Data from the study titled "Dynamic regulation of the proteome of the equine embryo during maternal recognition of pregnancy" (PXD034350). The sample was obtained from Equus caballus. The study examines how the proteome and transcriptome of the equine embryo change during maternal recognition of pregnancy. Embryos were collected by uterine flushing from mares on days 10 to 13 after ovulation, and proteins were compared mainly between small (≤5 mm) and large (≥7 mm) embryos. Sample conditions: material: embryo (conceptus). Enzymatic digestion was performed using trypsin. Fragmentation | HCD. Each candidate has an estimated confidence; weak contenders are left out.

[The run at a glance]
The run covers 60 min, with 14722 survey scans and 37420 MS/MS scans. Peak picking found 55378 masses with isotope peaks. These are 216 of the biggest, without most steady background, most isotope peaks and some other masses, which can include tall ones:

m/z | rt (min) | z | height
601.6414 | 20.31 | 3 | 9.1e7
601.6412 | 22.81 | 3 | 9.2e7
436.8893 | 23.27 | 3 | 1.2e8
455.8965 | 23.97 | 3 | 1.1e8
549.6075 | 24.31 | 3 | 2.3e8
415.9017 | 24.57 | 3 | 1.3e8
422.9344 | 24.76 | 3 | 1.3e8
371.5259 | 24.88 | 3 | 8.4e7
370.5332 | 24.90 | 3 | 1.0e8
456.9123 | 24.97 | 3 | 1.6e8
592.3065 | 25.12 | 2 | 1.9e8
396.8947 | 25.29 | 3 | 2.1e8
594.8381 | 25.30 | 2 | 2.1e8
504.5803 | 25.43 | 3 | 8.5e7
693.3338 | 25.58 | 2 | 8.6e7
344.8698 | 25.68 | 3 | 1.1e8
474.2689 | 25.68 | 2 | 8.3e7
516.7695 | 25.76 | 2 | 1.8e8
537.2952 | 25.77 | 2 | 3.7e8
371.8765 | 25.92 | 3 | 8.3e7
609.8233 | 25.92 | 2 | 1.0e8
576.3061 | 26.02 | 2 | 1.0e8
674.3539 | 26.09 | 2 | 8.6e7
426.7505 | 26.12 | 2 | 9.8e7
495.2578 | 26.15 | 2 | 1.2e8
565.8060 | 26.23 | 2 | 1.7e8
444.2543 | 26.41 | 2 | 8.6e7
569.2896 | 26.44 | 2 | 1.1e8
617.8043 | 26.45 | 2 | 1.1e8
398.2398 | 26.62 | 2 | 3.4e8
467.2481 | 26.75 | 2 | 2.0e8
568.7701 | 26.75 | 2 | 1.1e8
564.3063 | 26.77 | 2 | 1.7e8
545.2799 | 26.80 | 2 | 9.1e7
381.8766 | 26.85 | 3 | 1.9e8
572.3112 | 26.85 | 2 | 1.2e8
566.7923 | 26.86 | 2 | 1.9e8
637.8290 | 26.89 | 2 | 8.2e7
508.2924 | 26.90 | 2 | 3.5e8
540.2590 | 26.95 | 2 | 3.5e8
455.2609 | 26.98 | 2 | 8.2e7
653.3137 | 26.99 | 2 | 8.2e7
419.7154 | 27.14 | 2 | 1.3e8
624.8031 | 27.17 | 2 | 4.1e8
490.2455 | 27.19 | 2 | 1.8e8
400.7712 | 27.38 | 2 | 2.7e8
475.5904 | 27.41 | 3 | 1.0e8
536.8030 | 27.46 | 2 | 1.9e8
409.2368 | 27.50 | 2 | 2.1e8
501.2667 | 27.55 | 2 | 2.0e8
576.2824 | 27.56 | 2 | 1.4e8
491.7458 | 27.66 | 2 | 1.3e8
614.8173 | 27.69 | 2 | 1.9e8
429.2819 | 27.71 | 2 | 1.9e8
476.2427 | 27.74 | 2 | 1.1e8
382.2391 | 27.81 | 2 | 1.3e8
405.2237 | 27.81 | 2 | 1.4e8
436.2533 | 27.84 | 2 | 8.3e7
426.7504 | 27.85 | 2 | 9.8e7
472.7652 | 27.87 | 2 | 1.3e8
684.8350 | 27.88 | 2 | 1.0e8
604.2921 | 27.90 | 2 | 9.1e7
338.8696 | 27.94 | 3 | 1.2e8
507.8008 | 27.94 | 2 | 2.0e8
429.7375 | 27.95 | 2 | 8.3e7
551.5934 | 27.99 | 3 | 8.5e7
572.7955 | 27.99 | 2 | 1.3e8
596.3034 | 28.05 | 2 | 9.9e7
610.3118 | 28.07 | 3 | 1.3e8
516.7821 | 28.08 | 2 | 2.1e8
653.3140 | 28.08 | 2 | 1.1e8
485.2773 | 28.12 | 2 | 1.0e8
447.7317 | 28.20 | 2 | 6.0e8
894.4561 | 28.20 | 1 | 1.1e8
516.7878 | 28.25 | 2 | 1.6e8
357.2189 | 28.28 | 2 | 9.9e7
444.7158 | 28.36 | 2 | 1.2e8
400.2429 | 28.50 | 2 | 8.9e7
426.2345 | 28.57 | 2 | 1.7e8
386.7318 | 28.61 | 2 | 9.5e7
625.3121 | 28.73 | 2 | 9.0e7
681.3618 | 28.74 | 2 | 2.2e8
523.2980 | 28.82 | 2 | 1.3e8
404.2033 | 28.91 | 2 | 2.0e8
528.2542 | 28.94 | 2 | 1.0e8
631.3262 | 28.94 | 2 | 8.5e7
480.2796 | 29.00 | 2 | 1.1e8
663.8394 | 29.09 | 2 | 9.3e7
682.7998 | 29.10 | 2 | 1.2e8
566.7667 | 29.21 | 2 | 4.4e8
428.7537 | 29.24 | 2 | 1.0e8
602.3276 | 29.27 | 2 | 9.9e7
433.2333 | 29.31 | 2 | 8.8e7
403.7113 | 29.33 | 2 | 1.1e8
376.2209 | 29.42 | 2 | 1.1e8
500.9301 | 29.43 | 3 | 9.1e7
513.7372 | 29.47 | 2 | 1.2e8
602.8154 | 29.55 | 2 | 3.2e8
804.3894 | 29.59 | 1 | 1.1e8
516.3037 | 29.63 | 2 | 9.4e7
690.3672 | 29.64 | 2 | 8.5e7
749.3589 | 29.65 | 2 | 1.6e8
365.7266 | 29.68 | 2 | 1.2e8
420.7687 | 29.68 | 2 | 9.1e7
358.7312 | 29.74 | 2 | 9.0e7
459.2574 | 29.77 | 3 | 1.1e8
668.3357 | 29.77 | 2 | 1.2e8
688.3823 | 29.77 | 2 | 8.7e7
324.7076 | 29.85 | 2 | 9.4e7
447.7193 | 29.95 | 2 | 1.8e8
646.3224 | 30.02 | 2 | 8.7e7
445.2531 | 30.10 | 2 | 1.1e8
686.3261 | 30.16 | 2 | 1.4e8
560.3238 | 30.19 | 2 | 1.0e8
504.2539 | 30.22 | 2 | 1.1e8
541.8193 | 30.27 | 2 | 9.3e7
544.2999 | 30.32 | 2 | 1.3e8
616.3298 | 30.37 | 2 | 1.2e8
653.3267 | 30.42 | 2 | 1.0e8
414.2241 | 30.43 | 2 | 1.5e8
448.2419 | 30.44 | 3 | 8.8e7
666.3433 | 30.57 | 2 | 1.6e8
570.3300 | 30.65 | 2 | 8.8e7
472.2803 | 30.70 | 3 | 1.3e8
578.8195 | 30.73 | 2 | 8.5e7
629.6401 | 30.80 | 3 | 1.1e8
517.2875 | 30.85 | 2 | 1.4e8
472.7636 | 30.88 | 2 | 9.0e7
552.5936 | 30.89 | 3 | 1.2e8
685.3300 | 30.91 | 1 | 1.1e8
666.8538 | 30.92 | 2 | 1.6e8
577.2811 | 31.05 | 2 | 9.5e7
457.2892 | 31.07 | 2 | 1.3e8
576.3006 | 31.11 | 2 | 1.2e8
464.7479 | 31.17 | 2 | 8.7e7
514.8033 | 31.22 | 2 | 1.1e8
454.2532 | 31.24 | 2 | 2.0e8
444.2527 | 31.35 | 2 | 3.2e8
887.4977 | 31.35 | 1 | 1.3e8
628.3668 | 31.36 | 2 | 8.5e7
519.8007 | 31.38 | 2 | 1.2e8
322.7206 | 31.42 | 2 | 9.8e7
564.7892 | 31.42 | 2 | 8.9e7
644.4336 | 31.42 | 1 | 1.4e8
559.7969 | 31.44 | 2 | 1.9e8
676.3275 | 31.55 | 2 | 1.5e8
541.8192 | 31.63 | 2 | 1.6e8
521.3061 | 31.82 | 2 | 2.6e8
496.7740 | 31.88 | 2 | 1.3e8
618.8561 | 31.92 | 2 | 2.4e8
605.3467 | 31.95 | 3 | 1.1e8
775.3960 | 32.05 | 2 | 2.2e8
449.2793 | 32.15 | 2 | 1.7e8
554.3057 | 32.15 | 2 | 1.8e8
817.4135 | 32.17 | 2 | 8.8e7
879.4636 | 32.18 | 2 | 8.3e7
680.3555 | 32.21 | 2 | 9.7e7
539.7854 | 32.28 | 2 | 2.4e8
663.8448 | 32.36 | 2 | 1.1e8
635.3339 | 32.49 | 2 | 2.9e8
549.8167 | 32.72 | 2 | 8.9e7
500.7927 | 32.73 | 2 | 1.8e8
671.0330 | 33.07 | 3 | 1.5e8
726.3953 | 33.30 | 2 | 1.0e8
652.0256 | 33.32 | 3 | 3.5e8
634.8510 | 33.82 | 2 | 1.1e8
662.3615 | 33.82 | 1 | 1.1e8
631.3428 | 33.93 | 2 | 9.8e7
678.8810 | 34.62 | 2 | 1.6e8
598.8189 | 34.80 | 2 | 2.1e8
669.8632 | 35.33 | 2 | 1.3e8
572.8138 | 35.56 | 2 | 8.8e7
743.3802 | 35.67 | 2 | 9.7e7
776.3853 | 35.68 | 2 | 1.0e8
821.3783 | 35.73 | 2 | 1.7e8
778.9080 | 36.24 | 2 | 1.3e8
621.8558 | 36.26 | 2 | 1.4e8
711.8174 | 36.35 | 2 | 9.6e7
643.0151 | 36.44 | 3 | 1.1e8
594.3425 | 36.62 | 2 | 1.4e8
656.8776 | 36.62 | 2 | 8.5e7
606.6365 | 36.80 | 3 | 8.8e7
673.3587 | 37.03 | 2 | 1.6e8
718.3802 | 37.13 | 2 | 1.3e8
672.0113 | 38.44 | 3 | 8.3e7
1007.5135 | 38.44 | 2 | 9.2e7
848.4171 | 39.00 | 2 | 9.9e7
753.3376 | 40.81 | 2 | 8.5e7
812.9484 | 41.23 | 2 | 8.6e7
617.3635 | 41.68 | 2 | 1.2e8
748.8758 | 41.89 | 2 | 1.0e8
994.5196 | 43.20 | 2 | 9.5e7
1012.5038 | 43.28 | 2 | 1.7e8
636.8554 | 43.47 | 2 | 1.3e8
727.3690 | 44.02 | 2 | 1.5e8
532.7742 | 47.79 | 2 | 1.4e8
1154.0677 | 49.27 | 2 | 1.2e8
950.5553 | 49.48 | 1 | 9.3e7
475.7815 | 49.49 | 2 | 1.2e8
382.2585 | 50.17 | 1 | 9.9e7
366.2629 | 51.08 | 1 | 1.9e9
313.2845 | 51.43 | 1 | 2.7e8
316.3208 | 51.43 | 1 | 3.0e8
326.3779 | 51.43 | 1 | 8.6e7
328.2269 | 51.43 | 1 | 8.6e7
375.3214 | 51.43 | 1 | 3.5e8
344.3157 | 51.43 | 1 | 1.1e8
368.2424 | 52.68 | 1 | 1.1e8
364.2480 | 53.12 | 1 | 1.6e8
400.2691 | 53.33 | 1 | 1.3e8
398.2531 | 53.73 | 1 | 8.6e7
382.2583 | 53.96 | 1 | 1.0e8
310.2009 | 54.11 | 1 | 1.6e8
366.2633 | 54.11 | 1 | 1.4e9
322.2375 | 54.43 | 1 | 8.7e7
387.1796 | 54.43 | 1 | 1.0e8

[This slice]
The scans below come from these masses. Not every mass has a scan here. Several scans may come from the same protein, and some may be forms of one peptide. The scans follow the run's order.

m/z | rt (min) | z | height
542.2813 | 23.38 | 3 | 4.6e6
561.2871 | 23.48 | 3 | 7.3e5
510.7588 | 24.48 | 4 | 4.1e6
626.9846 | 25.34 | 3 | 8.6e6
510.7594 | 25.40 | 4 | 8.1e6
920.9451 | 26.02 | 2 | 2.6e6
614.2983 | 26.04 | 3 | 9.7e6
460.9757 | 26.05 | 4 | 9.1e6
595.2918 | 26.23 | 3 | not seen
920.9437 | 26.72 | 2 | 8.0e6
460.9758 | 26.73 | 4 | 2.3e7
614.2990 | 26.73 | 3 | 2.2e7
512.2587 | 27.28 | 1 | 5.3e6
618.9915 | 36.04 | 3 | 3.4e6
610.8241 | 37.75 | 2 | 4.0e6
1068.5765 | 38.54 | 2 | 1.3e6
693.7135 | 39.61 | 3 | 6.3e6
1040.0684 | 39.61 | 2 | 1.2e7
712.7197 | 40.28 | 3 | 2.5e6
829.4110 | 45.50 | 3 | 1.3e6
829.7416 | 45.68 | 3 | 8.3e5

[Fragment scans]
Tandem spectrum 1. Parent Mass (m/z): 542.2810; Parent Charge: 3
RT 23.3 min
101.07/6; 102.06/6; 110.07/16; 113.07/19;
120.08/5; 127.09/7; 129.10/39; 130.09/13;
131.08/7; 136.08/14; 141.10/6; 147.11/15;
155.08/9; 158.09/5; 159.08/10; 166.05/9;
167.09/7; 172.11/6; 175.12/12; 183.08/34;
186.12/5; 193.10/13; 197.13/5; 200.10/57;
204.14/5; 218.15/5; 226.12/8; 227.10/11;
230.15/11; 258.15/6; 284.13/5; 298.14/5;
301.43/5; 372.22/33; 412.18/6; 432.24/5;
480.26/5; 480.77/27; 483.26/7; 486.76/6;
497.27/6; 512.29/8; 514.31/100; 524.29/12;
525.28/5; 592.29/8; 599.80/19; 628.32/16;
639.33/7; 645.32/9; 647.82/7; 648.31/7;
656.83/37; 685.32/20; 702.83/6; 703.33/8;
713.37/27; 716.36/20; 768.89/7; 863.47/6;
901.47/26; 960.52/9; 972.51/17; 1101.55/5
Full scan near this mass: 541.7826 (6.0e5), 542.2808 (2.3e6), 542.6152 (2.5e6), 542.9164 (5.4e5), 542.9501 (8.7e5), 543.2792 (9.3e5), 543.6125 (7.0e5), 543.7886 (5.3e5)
Interpreted peaks: 101.07 = imm Q, 102.06 = imm E, 127.09 = internal GP-CO, 129.10 = y1-H2O, 130.09 = y1-NH3, 147.11 = y1, 155.08 = internal GP, 172.11 = a2, 183.08 = b2-NH3, 186.12 = internal GK, 200.10 = b2, 218.15 = y2, 226.12 = internal QP, 227.10 = internal PE, 258.15 = y3-NH3, 284.13 = internal GPE, 298.14 = internal PEA, 372.22 = y4, 412.18 = internal EQPG, 483.26 = y5-NH3, 486.76 = y10²⁺, 599.80 = y12²⁺, 628.32 = y13²⁺, 647.82 = y14-H2O²⁺, 648.31 = y14-NH3²⁺, 656.83 = y14²⁺, 713.37 = y15²⁺, 716.36 = y7, 768.89 = y16-NH3²⁺, 901.47 = y9, 972.51 = y10, 1101.55 = y11
Call: AQLGGPEAGKSEQPGAK, 99%
From: Heat shock protein beta-1 (HSPB1, A0A3Q2GTN6)

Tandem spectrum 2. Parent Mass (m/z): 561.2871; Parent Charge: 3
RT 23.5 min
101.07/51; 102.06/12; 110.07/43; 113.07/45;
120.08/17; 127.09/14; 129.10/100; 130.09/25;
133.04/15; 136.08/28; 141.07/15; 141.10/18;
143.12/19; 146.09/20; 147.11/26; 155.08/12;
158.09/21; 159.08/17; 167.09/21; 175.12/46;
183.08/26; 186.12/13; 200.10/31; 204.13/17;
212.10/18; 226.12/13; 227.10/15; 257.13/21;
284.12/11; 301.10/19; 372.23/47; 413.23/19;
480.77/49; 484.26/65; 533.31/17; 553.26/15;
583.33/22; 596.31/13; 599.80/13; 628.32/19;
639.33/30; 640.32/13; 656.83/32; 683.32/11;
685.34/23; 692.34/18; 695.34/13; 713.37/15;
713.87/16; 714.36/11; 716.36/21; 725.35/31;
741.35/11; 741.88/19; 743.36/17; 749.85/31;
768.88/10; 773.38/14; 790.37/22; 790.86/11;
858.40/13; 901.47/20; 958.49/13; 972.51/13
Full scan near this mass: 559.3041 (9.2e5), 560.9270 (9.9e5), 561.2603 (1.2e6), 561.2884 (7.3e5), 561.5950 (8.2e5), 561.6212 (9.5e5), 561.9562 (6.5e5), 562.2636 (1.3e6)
Interpreted peaks: 101.07 = imm Q, 102.06 = imm E, 129.10 = y1-H2O, 130.09 = y1-NH3, 147.11 = y1, 183.08 = b2-NH3, 200.10 = b2, 212.10 = internal GGP, 226.12 = internal PGA, 372.23 = y4, 628.32 = y12²⁺, 656.83 = y13²⁺, 685.34 = y14²⁺, 692.34 = b7-H2O, 695.34 = b14-H2O²⁺, 716.36 = y7, 741.88 = y15²⁺, 901.47 = y9, 972.51 = y10
Call: AQLGGPE[Carbamidomethyl]AGKSEQPGAK, 50%; AQLGGPEAGKSE[Carbamidomethyl]QPGAK, 10%; AQLGGPEAGK[Carbamidomethyl]SEQPGAK, 5%
Same sequence; the site is what is uncertain.
From: Heat shock protein beta-1 (HSPB1, A0A3Q2GTN6), if the peptide is right

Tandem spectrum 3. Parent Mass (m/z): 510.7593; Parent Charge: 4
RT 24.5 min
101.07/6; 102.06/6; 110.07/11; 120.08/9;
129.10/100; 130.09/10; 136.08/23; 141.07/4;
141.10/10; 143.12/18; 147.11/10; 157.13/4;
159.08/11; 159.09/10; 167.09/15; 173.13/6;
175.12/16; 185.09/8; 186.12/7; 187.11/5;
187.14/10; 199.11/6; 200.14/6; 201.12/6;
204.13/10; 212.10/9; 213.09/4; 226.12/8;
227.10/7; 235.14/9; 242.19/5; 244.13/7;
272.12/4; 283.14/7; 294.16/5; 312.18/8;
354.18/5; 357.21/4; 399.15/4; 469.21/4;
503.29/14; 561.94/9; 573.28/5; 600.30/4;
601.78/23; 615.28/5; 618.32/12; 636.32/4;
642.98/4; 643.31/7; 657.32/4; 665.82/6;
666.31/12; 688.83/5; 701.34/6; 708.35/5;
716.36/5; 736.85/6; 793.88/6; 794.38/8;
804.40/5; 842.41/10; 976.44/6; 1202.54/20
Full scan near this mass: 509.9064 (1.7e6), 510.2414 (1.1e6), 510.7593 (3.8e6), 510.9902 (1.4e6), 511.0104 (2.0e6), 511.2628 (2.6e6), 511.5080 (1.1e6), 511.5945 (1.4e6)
Interpreted peaks: 102.06 = imm E, 129.10 = y1-H2O, 130.09 = y1-NH3, 147.11 = y1, 159.09 = imm W, 200.14 = y2-H2O, 201.12 = y2-NH3, 242.19 = b2, 283.14 = internal PNA, 354.18 = internal PNAA, 357.21 = b3, 399.15 = internal PED[Carbamidomethyl], 503.29 = y4, 561.94 = y14³⁺, 601.78 = y9²⁺, 618.32 = y5, 642.98 = y16³⁺, 665.82 = y10²⁺, 701.34 = y11²⁺, 736.85 = y12²⁺, 793.88 = y13²⁺, 794.38 = y13²⁺ isotope, 804.40 = y6, 842.41 = y14²⁺, 976.44 = y7, 1202.54 = y9
Call: IKDPNAAKPED[Carbamidomethyl]WDERAK, 75%; IKDPNAAKPE[Carbamidomethyl]DWDERAK, 10%
Same sequence; the site is what is uncertain.
From: Calreticulin (A0A9L0RBQ7)

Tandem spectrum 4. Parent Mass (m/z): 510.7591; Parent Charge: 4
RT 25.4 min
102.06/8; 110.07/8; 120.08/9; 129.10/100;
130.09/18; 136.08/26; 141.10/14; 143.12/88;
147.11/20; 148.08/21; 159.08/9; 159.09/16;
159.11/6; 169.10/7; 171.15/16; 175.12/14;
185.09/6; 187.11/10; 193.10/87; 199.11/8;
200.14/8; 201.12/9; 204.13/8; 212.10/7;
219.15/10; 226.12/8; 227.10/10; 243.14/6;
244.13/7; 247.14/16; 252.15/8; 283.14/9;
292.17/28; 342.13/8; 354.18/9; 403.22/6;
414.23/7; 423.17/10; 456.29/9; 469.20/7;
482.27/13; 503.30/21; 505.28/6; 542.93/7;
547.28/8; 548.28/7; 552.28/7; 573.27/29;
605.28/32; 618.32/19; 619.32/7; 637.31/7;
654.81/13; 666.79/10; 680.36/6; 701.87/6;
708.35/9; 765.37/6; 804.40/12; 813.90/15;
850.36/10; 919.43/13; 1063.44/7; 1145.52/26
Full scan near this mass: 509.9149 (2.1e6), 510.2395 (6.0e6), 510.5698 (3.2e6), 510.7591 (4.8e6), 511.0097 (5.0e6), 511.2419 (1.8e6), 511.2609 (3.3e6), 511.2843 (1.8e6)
Interpreted peaks: 102.06 = imm E, 129.10 = y1-H2O, 130.09 = y1-NH3, 141.10 = b2-H2O²⁺, 143.12 = a1, 147.11 = y1, 159.09 = imm W, 199.11 = b3-NH3²⁺, 200.14 = y2-H2O, 201.12 = y2-NH3, 243.14 = y4-H2O²⁺, 247.14 = b4-H2O²⁺, 252.15 = y4²⁺, 283.14 = internal PNA, 342.13 = internal PED, 354.18 = internal PNAA, 414.23 = b3, 482.27 = internal PNAAK, 503.30 = y4, 542.93 = y14³⁺, 573.27 = y9²⁺, 618.32 = y5, 637.31 = y10²⁺, 708.35 = y12²⁺, 765.37 = y13²⁺, 804.40 = y6, 813.90 = y14²⁺, 919.43 = y7, 1145.52 = y9
Call: [Carbamidomethyl]-IKDPNAAKPEDWDERAK, 55%; IKD[Carbamidomethyl]PNAAKPEDWDERAK, 10%
Same sequence; the site is what is uncertain.
From: Calreticulin (A0A9L0RBQ7), if the peptide is right

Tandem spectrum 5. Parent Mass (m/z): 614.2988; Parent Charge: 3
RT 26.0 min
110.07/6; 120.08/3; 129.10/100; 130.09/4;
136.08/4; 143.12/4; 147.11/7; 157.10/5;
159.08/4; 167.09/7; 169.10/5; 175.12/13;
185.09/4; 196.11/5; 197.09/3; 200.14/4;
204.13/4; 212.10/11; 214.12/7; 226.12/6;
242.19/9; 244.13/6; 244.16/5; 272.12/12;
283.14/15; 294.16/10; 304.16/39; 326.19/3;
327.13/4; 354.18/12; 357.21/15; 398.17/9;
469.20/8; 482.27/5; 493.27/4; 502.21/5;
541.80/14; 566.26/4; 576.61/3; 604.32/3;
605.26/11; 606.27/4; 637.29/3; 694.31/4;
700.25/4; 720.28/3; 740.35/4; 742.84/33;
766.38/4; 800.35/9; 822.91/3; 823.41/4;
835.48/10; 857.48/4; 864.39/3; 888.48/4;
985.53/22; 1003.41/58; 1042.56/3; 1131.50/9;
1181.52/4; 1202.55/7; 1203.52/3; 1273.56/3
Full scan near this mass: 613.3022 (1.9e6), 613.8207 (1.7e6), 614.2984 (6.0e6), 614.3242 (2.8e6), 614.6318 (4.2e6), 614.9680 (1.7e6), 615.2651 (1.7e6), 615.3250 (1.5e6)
Interpreted peaks: 175.12 = y1, 242.19 = b2, 283.14 = internal PNA, 304.16 = y2, 327.13 = internal DPN, 354.18 = internal PNAA, 357.21 = b3, 398.17 = internal DPNA, 482.27 = internal PNAAK, 502.21 = y7²⁺, 566.26 = y8²⁺, 637.29 = y10²⁺, 694.31 = y11²⁺, 720.28 = y5, 742.84 = y12²⁺, 800.35 = y13²⁺, 864.39 = y14²⁺, 1003.41 = y7, 1131.50 = y8, 1202.55 = y9, 1273.56 = y10
Call: IKDPNAAKPE[Carbamidomethyl]DWDER, 60%; IKDPNAAKPED[Carbamidomethyl]WDER, 10%
Same sequence; the site is what is uncertain.
From: Calreticulin (A0A9L0RBQ7), if the peptide is right

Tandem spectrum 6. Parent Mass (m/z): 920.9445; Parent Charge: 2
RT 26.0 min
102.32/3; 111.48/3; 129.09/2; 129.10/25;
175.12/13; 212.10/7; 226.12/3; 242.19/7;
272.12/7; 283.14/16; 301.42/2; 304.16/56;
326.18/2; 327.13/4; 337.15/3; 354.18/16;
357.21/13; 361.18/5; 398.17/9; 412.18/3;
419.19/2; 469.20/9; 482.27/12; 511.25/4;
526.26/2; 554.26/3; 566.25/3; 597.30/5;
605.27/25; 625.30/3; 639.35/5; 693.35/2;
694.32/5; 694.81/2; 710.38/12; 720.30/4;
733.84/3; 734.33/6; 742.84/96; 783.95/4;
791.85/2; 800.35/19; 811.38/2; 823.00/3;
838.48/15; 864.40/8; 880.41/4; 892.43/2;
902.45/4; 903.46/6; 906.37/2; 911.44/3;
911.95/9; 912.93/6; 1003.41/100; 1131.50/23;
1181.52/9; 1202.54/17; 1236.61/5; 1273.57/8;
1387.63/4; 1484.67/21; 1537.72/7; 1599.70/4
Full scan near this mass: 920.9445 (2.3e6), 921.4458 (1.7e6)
Interpreted peaks: 175.12 = y1, 212.10 = internal PN, 242.19 = b2, 283.14 = internal PNA, 304.16 = y2, 327.13 = internal DPN, 354.18 = internal PNAA, 357.21 = b3, 398.17 = internal DPNA, 419.19 = y3, 482.27 = internal PNAAK, 566.25 = y8²⁺, 605.27 = y4, 639.35 = b6, 693.35 = b7-NH3, 694.32 = y11²⁺, 710.38 = b7, 720.30 = y5, 733.84 = y12-H2O²⁺, 734.33 = y12-NH3²⁺, 742.84 = y12²⁺, 791.85 = y13-NH3²⁺, 800.35 = y13²⁺, 838.48 = b8, 864.40 = y14²⁺, 911.95 = precursor-H2O²⁺, 1003.41 = y7, 1131.50 = y8, 1202.54 = y9, 1236.61 = b11, 1273.57 = y10, 1387.63 = y11, 1484.67 = y12, 1537.72 = b13, 1599.70 = y13
Call: IKDPNAAKPE[Carbamidomethyl]DWDER, 70%
From: Calreticulin (A0A9L0RBQ7), if the peptide is right

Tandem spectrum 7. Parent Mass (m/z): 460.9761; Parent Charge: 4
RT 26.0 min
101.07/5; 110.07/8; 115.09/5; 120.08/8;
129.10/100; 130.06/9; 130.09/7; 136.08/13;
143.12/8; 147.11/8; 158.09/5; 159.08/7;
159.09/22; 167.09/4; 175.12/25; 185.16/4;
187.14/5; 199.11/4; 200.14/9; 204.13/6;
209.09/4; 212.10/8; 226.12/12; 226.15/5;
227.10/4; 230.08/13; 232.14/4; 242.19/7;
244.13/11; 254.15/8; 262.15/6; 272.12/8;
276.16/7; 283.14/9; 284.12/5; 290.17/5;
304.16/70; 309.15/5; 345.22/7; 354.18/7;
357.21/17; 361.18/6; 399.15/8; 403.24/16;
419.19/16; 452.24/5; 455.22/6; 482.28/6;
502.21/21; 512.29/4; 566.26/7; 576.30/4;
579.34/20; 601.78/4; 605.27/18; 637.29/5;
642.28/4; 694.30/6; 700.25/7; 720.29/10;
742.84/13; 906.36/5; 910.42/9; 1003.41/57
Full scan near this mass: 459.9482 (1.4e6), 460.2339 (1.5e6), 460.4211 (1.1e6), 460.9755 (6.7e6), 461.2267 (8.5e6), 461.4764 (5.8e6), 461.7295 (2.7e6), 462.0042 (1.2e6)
Interpreted peaks: 158.09 = y1-NH3, 159.09 = imm W, 175.12 = y1, 200.14 = internal AK, 212.10 = internal PN, 226.15 = internal KP, 242.19 = b2, 244.13 = internal KD, 283.14 = internal PNA, 284.12 = internal PE[Carbamidomethyl], 304.16 = y2, 354.18 = internal PNAA, 357.21 = b3, 399.15 = internal PE[Carbamidomethyl]D, 419.19 = y3, 455.22 = internal KDPN, 502.21 = y7²⁺, 566.26 = y8²⁺, 601.78 = y9²⁺, 605.27 = y4, 637.29 = y10²⁺, 700.25 = internal PE[Carbamidomethyl]DWD, 720.29 = y5, 742.84 = y12²⁺, 906.36 = y6, 1003.41 = y7
Call: IKDPNAAKPE[Carbamidomethyl]DWDER, 80%; IKDPNAAKPED[Carbamidomethyl]WDER, 10%
Same sequence; the site is what is uncertain.
From: Calreticulin (A0A9L0RBQ7)

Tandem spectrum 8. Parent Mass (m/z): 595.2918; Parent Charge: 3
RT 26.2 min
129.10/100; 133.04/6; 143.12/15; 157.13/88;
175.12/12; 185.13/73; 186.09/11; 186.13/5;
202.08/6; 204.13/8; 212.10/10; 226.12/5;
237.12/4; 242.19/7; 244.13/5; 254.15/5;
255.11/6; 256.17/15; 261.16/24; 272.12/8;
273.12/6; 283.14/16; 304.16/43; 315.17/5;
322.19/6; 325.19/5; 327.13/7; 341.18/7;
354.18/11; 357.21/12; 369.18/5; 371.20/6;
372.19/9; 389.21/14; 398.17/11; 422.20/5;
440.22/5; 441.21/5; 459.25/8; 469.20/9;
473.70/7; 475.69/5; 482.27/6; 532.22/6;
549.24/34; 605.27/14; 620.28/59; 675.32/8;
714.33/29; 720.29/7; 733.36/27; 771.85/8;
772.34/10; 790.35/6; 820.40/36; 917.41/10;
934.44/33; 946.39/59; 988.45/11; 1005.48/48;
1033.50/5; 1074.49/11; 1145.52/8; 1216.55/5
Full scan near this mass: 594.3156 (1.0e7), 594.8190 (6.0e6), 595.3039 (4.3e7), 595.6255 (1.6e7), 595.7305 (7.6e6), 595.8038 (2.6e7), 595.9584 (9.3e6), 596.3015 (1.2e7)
Interpreted peaks: 175.12 = y1, 242.19 = b2, 283.14 = internal PNA, 304.16 = y2, 327.13 = internal DPN, 341.18 = internal KDP, 354.18 = internal PNAA, 357.21 = b3, 398.17 = internal DPNA, 473.70 = y7²⁺, 482.27 = internal PNAAK, 605.27 = y4, 714.33 = y12²⁺, 720.29 = y5, 771.85 = y13²⁺, 946.39 = y7, 1074.49 = y8, 1145.52 = y9, 1216.55 = y10
Call: IKDPNAAKPEDWDER, 99%
From: Calreticulin (A0A9L0RBQ7)

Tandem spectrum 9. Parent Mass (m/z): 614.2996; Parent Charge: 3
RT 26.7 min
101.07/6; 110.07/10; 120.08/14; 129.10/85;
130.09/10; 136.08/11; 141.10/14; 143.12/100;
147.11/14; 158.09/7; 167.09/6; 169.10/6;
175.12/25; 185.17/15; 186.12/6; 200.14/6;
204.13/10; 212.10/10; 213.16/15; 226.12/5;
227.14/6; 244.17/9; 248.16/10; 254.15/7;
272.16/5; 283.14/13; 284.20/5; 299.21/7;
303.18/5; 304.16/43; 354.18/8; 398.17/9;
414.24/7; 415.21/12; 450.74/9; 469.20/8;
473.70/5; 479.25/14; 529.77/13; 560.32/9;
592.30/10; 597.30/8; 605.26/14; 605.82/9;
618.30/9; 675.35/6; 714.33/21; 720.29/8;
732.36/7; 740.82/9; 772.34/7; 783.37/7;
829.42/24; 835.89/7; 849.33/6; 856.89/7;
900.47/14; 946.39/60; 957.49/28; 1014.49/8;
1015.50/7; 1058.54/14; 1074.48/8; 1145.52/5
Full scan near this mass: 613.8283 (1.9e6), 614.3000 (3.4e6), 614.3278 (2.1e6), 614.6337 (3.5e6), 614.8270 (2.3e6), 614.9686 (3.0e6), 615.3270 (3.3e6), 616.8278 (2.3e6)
Compared with scan 8, the neutral mass is about 57.02 Da heavier. Shared peaks include that scan's y2, y4, y5, y7, y7²⁺, y8, y9 and y12²⁺. Shifted by that mass: scan 8's b2 to 299.21, b3 to 414.24.
Interpreted peaks: 141.10 = b2-H2O²⁺, 143.12 = a1, 158.09 = y1-NH3, 175.12 = y1, 283.14 = internal PNA, 299.21 = b2, 304.16 = y2, 354.18 = internal PNAA, 398.17 = internal DPNA, 414.24 = b3, 473.70 = y7²⁺, 605.26 = y4, 714.33 = y12²⁺, 720.29 = y5, 835.89 = y14²⁺, 849.33 = y6, 946.39 = y7, 1074.48 = y8, 1145.52 = y9
Call: [Carbamidomethyl]-IKDPNAAKPEDWDER, 85%
From: Calreticulin (A0A9L0RBQ7)

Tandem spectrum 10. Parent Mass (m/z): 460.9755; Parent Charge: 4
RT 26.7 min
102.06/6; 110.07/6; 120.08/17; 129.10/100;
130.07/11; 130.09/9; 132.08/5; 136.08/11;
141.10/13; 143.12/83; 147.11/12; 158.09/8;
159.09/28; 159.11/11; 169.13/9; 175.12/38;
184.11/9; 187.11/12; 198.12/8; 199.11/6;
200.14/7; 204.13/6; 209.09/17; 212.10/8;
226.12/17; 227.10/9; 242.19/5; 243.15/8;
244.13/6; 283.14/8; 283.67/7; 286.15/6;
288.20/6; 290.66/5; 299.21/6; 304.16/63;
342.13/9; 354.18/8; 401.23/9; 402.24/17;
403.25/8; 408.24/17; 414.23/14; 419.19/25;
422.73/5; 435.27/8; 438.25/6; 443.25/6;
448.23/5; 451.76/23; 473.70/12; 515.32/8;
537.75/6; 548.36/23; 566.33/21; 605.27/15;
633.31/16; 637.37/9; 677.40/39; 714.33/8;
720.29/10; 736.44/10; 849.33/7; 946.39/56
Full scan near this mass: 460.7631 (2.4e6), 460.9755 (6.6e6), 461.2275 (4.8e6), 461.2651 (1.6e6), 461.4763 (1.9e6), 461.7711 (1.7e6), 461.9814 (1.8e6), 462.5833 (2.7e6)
Interpreted peaks: 102.06 = imm E, 141.10 = b2-H2O²⁺, 143.12 = a1, 158.09 = y1-NH3, 159.09 = imm W, 175.12 = y1, 184.11 = internal PN-CO, 199.11 = b3-NH3²⁺, 200.14 = internal AK, 209.09 = internal PE-H2O, 212.10 = internal PN, 227.10 = internal PE, 244.13 = internal KD, 283.14 = internal PNA, 299.21 = b2, 304.16 = y2, 342.13 = internal PED, 354.18 = internal PNAA, 414.23 = b3, 419.19 = y3, 473.70 = y7²⁺, 537.75 = y8²⁺, 605.27 = y4, 714.33 = y12²⁺, 720.29 = y5, 849.33 = y6, 946.39 = y7
Call: [Carbamidomethyl]-IKDPNAAKPEDWDER, 50%; IKD[Carbamidomethyl]PNAAKPEDWDER, 20%
Same sequence; the site is what is uncertain.
From: Calreticulin (A0A9L0RBQ7), if the peptide is right

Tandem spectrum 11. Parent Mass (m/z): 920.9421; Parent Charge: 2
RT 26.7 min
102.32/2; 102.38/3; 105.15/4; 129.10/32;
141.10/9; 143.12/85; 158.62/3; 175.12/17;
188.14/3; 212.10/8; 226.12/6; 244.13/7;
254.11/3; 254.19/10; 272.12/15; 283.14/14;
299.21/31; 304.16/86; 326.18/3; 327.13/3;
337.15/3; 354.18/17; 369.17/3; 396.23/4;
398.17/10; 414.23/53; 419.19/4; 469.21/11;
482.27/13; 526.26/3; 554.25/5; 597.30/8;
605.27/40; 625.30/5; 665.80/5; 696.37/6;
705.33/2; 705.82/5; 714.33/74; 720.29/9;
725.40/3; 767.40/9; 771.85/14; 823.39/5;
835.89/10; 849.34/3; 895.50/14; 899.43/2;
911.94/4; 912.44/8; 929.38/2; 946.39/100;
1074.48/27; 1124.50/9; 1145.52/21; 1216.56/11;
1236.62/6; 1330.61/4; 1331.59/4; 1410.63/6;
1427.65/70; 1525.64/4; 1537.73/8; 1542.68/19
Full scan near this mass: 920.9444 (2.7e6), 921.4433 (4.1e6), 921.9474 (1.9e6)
Same neutral mass as scan 9, in a different charge state and at about the same time. Recurring here: scan 9's y4, y5, y6, y7, y8, y9, y12²⁺ and y14²⁺.
Interpreted peaks: 143.12 = a1, 175.12 = y1, 212.10 = internal PN, 244.13 = internal KD, 283.14 = internal PNA, 299.21 = b2, 304.16 = y2, 327.13 = internal DPN, 354.18 = internal PNAA, 396.23 = b3-H2O, 398.17 = internal DPNA, 414.23 = b3, 419.19 = y3, 482.27 = internal PNAAK, 605.27 = y4, 665.80 = y11²⁺, 696.37 = b6, 705.33 = y12-H2O²⁺, 705.82 = y12-NH3²⁺, 714.33 = y12²⁺, 720.29 = y5, 767.40 = b7, 771.85 = y13²⁺, 835.89 = y14²⁺, 849.34 = y6, 895.50 = b8, 911.94 = precursor-H2O²⁺, 912.44 = precursor-NH3²⁺, 946.39 = y7, 1074.48 = y8, 1145.52 = y9, 1216.56 = y10, 1236.62 = b11, 1330.61 = y11, 1410.63 = y12-NH3, 1427.65 = y12, 1537.73 = b13, 1542.68 = y13
Call: [Carbamidomethyl]-IKDPNAAKPEDWDER, 85%
From: Calreticulin (A0A9L0RBQ7)

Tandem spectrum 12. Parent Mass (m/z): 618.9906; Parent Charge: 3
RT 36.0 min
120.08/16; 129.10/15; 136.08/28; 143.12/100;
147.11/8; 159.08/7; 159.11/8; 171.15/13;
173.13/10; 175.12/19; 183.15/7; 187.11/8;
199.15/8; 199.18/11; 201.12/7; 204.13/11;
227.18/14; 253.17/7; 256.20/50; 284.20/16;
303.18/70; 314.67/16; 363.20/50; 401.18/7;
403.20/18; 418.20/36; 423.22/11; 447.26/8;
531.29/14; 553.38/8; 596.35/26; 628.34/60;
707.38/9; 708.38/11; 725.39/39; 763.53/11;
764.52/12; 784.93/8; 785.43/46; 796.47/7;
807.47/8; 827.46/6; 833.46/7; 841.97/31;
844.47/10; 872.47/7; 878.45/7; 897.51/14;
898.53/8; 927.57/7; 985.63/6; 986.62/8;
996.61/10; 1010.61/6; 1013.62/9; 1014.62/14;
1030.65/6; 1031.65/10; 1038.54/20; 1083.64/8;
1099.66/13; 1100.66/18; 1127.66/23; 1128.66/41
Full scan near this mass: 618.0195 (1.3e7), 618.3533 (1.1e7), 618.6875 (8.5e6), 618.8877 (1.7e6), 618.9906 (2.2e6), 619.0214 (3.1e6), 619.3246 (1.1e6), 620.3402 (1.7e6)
Interpreted peaks: 120.08 = imm F, 129.10 = y1-H2O, 147.11 = y1, 159.11 = a2, 187.11 = b2, 872.47 = y7, 878.45 = y15²⁺
Call: VSLDVNHFAPE[Carbamidomethyl]ELTVK, 20%; VSLDVNHFAPEE[Carbamidomethyl]LTVK, 15%
Same sequence; the site is what is uncertain.
From: Heat shock protein beta-1 (HSPB1, A0A3Q2GTN6), if the peptide is right

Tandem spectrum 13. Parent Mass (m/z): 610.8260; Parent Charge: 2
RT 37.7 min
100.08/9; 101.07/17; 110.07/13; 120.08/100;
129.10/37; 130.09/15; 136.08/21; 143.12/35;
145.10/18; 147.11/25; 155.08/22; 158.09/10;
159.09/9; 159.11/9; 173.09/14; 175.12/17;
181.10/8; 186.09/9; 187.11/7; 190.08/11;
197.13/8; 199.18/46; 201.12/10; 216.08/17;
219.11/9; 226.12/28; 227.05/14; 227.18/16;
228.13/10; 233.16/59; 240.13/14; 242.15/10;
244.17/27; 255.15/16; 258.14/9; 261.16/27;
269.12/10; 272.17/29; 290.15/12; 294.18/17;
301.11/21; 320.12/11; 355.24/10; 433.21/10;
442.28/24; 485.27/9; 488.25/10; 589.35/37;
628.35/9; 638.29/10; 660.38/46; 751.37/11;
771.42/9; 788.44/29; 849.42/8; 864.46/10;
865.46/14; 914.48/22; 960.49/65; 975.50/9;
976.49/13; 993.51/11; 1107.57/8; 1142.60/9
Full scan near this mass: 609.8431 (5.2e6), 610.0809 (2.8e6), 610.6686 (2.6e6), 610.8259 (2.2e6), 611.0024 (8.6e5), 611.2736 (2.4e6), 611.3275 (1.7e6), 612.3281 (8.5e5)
Interpreted peaks: 101.07 = imm Q, 120.08 = imm F, 158.09 = y1-NH3, 175.12 = y1, 219.11 = internal AF, 233.16 = a2, 255.15 = y2-NH3, 261.16 = b2, 272.17 = y2, 301.11 = internal D[Carbamidomethyl]Q, 320.12 = internal FD[Carbamidomethyl], 433.21 = b3, 442.28 = y4, 589.35 = y5, 660.38 = y6, 771.42 = y7-NH3, 788.44 = y7, 960.49 = y8, 1107.57 = y9
Call: LFD[Carbamidomethyl]QAFGLPR, 90%
From: Heat shock protein beta-1 (HSPB1, A0A3Q2GTN6)

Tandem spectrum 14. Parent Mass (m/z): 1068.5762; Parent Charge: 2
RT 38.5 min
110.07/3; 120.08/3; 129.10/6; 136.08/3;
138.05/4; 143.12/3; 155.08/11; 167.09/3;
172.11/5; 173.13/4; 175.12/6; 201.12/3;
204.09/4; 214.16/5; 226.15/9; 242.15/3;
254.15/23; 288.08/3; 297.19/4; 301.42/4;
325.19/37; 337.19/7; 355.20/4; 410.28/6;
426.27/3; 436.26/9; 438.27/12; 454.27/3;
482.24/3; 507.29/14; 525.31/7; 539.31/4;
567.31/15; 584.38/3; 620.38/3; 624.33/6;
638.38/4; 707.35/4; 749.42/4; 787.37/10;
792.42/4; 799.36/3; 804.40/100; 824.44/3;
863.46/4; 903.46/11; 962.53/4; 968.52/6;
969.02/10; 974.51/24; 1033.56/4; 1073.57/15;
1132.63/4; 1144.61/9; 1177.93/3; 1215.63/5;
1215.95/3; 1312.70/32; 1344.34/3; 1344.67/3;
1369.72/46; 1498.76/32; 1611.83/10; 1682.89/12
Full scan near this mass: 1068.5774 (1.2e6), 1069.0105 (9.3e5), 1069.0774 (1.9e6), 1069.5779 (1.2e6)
Interpreted peaks: nothing assigned
Call: unknown

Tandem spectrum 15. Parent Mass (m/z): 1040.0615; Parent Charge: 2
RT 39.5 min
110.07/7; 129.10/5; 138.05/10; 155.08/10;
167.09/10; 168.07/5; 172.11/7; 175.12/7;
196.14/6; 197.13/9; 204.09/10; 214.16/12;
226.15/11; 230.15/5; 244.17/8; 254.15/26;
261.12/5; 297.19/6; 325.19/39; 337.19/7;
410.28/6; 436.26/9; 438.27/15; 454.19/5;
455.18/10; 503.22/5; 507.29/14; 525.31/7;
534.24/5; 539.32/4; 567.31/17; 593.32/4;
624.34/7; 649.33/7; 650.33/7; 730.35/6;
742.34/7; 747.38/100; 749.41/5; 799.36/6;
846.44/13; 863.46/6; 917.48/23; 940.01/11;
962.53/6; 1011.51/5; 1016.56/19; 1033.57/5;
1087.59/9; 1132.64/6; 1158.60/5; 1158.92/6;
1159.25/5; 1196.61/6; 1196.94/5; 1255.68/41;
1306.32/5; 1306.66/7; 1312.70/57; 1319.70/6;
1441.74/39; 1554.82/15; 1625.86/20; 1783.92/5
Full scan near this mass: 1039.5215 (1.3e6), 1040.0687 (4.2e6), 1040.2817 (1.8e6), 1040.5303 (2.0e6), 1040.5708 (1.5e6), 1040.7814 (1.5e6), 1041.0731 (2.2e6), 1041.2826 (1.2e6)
Interpreted peaks: 155.08 = internal PG, 175.12 = y1, 197.13 = internal VP, 254.15 = internal PGV, 325.19 = internal PGVA, 337.19 = b4-H2O, 438.27 = internal PGVAI, 507.29 = b6-H2O, 525.31 = b6, 567.31 = internal PGVAIE, 650.33 = y6, 730.35 = y7-NH3, 747.38 = y7, 749.41 = b8-H2O, 846.44 = y8, 917.48 = y9, 940.01 = y20²⁺, 1016.56 = y10, 1087.59 = y11, 1255.68 = y13, 1312.70 = y14, 1441.74 = y15, 1554.82 = y16, 1625.86 = y17
Call: SLPGVAIEGPAAVAVPGPAYSR, 99%
From: Heat shock protein beta-1 (HSPB1, A0A3Q2GTN6)

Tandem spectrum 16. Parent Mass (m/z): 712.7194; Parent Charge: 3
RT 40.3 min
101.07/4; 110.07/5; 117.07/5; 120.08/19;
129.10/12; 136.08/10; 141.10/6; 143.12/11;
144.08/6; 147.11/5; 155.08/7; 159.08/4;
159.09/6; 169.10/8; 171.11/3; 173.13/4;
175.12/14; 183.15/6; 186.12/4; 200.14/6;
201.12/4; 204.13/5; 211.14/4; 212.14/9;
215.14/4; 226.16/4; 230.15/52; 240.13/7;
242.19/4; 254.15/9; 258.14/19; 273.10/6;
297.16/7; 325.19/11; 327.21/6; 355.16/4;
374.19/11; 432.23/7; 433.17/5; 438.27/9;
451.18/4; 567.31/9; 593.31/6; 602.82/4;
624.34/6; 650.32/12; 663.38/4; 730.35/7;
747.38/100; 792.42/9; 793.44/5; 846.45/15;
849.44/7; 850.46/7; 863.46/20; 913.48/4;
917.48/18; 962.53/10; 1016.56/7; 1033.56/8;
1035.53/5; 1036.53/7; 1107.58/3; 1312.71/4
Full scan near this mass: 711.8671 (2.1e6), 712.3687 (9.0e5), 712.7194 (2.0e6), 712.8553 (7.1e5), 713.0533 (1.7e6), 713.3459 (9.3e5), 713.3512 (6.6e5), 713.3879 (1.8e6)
Interpreted peaks: 117.07 = a1, 136.08 = imm Y, 141.10 = internal PA-CO, 143.12 = internal VA-CO, 155.08 = internal PG, 169.10 = internal PA, 171.11 = internal VA, 175.12 = y1, 183.15 = internal LP-CO, 211.14 = internal LP, 230.15 = a2, 240.13 = b2-H2O, 254.15 = internal PGV, 258.14 = b2, 297.16 = y5²⁺, 325.19 = internal PGVA, 327.21 = a3, 355.16 = internal EGPA, 374.19 = y7²⁺, 438.27 = internal PGVAI, 567.31 = internal PGVAIE, 593.31 = y5, 650.32 = y6, 730.35 = y7-NH3, 747.38 = y7, 846.45 = y8, 863.46 = b9-H2O, 917.48 = y9, 1016.56 = y10, 1312.71 = y14
Call: [Carbamidomethyl]-SLPGVAIEGPAAVAVPGPAYSR, 35%
From: Heat shock protein beta-1 (HSPB1, A0A3Q2GTN6), if the peptide is right

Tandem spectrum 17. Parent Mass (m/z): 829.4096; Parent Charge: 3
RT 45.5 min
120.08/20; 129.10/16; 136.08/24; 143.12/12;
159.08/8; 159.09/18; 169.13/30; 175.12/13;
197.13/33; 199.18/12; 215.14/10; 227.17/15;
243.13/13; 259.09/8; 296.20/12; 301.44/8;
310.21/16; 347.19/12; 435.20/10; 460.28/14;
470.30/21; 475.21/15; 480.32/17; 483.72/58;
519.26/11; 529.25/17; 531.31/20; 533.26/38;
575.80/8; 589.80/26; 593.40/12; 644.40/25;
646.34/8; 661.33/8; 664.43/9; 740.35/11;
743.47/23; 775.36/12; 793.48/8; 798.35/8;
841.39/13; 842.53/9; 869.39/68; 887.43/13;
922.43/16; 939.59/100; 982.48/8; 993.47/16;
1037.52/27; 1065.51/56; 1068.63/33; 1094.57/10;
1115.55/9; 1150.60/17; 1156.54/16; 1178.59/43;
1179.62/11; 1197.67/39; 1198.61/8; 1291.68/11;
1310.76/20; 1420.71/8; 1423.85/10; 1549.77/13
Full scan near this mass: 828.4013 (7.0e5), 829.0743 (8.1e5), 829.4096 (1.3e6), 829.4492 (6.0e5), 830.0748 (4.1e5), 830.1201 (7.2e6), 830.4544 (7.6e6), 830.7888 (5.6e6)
Interpreted peaks: 120.08 = imm F, 136.08 = imm Y, 159.09 = imm W, 175.12 = y1, 661.33 = y6, 775.36 = y7, 887.43 = b7, 922.43 = y8, 993.47 = y9, 1115.55 = b9, 1156.54 = y10, 1198.61 = b10-H2O
Call: STDRQWLIDTLYAFNSGNVER selected as M+1, 90%
From: 26S proteasome non-ATPase regulatory subunit 13 (PSMD13, A0A5F5PPJ1)

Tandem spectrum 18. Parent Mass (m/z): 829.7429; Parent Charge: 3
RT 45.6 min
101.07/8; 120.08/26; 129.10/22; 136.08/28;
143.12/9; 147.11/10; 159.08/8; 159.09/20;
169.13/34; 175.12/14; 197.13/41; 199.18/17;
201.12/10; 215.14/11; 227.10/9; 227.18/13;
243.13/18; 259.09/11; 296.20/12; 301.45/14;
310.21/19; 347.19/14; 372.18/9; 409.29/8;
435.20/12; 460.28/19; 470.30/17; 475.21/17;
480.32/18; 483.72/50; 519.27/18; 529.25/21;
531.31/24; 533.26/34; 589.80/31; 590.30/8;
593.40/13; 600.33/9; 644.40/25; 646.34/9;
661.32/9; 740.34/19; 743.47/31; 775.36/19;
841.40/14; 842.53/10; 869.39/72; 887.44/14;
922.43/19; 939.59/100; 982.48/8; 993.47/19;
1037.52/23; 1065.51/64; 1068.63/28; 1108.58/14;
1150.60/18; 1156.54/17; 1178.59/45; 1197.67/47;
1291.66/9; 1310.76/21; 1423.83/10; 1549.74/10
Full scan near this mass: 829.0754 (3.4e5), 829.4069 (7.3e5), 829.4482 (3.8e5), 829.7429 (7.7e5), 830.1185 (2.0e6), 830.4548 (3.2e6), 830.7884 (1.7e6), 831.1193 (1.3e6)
Interpreted peaks: 101.07 = imm Q, 120.08 = imm F, 136.08 = imm Y, 159.09 = imm W, 175.12 = y1, 661.32 = y6, 775.36 = y7, 887.44 = b7, 922.43 = y8, 993.47 = y9, 1156.54 = y10
Call: STDRQWLIDTLYAFNSGNVER selected as M+2, 90%
From: 26S proteasome non-ATPase regulatory subunit 13 (PSMD13, A0A5F5PPJ1)

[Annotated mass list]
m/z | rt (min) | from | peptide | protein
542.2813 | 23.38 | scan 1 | AQLGGPEAGKSEQPGAK | HSPB1
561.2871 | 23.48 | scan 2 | AQLGGPE[Carbamidomethyl]AGKSEQPGAK (only a guess) | HSPB1, if the peptide is right
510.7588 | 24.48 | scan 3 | IKDPNAAKPED[Carbamidomethyl]WDERAK (site uncertain) | Calreticulin (A0A9L0RBQ7)
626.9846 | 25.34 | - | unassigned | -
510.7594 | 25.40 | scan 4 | [Carbamidomethyl]-IKDPNAAKPEDWDERAK (uncertain) | Calreticulin (A0A9L0RBQ7), if the peptide is right
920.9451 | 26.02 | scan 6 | IKDPNAAKPE[Carbamidomethyl]DWDER (uncertain) | Calreticulin (A0A9L0RBQ7), if the peptide is right
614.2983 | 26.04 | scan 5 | IKDPNAAKPE[Carbamidomethyl]DWDER (uncertain) | Calreticulin (A0A9L0RBQ7), if the peptide is right
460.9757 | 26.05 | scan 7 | IKDPNAAKPE[Carbamidomethyl]DWDER (site uncertain) | Calreticulin (A0A9L0RBQ7)
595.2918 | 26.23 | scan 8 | IKDPNAAKPEDWDER | Calreticulin (A0A9L0RBQ7)
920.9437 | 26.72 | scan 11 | [Carbamidomethyl]-IKDPNAAKPEDWDER | Calreticulin (A0A9L0RBQ7)
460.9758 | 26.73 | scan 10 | [Carbamidomethyl]-IKDPNAAKPEDWDER (only a guess) | Calreticulin (A0A9L0RBQ7), if the peptide is right
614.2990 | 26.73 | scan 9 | [Carbamidomethyl]-IKDPNAAKPEDWDER | Calreticulin (A0A9L0RBQ7)
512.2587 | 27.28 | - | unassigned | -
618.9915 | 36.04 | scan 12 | VSLDVNHFAPE[Carbamidomethyl]ELTVK (only a guess) | HSPB1, if the peptide is right
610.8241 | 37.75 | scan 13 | LFD[Carbamidomethyl]QAFGLPR | HSPB1
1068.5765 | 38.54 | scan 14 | unassigned | -
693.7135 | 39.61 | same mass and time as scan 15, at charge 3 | SLPGVAIEGPAAVAVPGPAYSR | HSPB1
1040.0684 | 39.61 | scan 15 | SLPGVAIEGPAAVAVPGPAYSR | HSPB1
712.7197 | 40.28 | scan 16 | [Carbamidomethyl]-SLPGVAIEGPAAVAVPGPAYSR (only a guess) | HSPB1, if the peptide is right
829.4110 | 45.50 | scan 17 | STDRQWLIDTLYAFNSGNVER selected as M+1 | PSMD13
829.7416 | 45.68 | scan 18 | STDRQWLIDTLYAFNSGNVER selected as M+2 | PSMD13

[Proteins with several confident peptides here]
- Scans 1, 13 and 15: 3 peptides of Heat shock protein beta-1 (HSPB1, A0A3Q2GTN6). These scans cover residues 29-38, 58-79 and 173-189 of its 189 residues. Scans 2, 12 and 16 may belong here too.
- Scans 3, 7, 8, 9 and 11: 2 peptides of Calreticulin (A0A9L0RBQ7). These scans cover residues 208-224 of its 412 residues. Scans 4, 5, 6 and 10 may belong here too.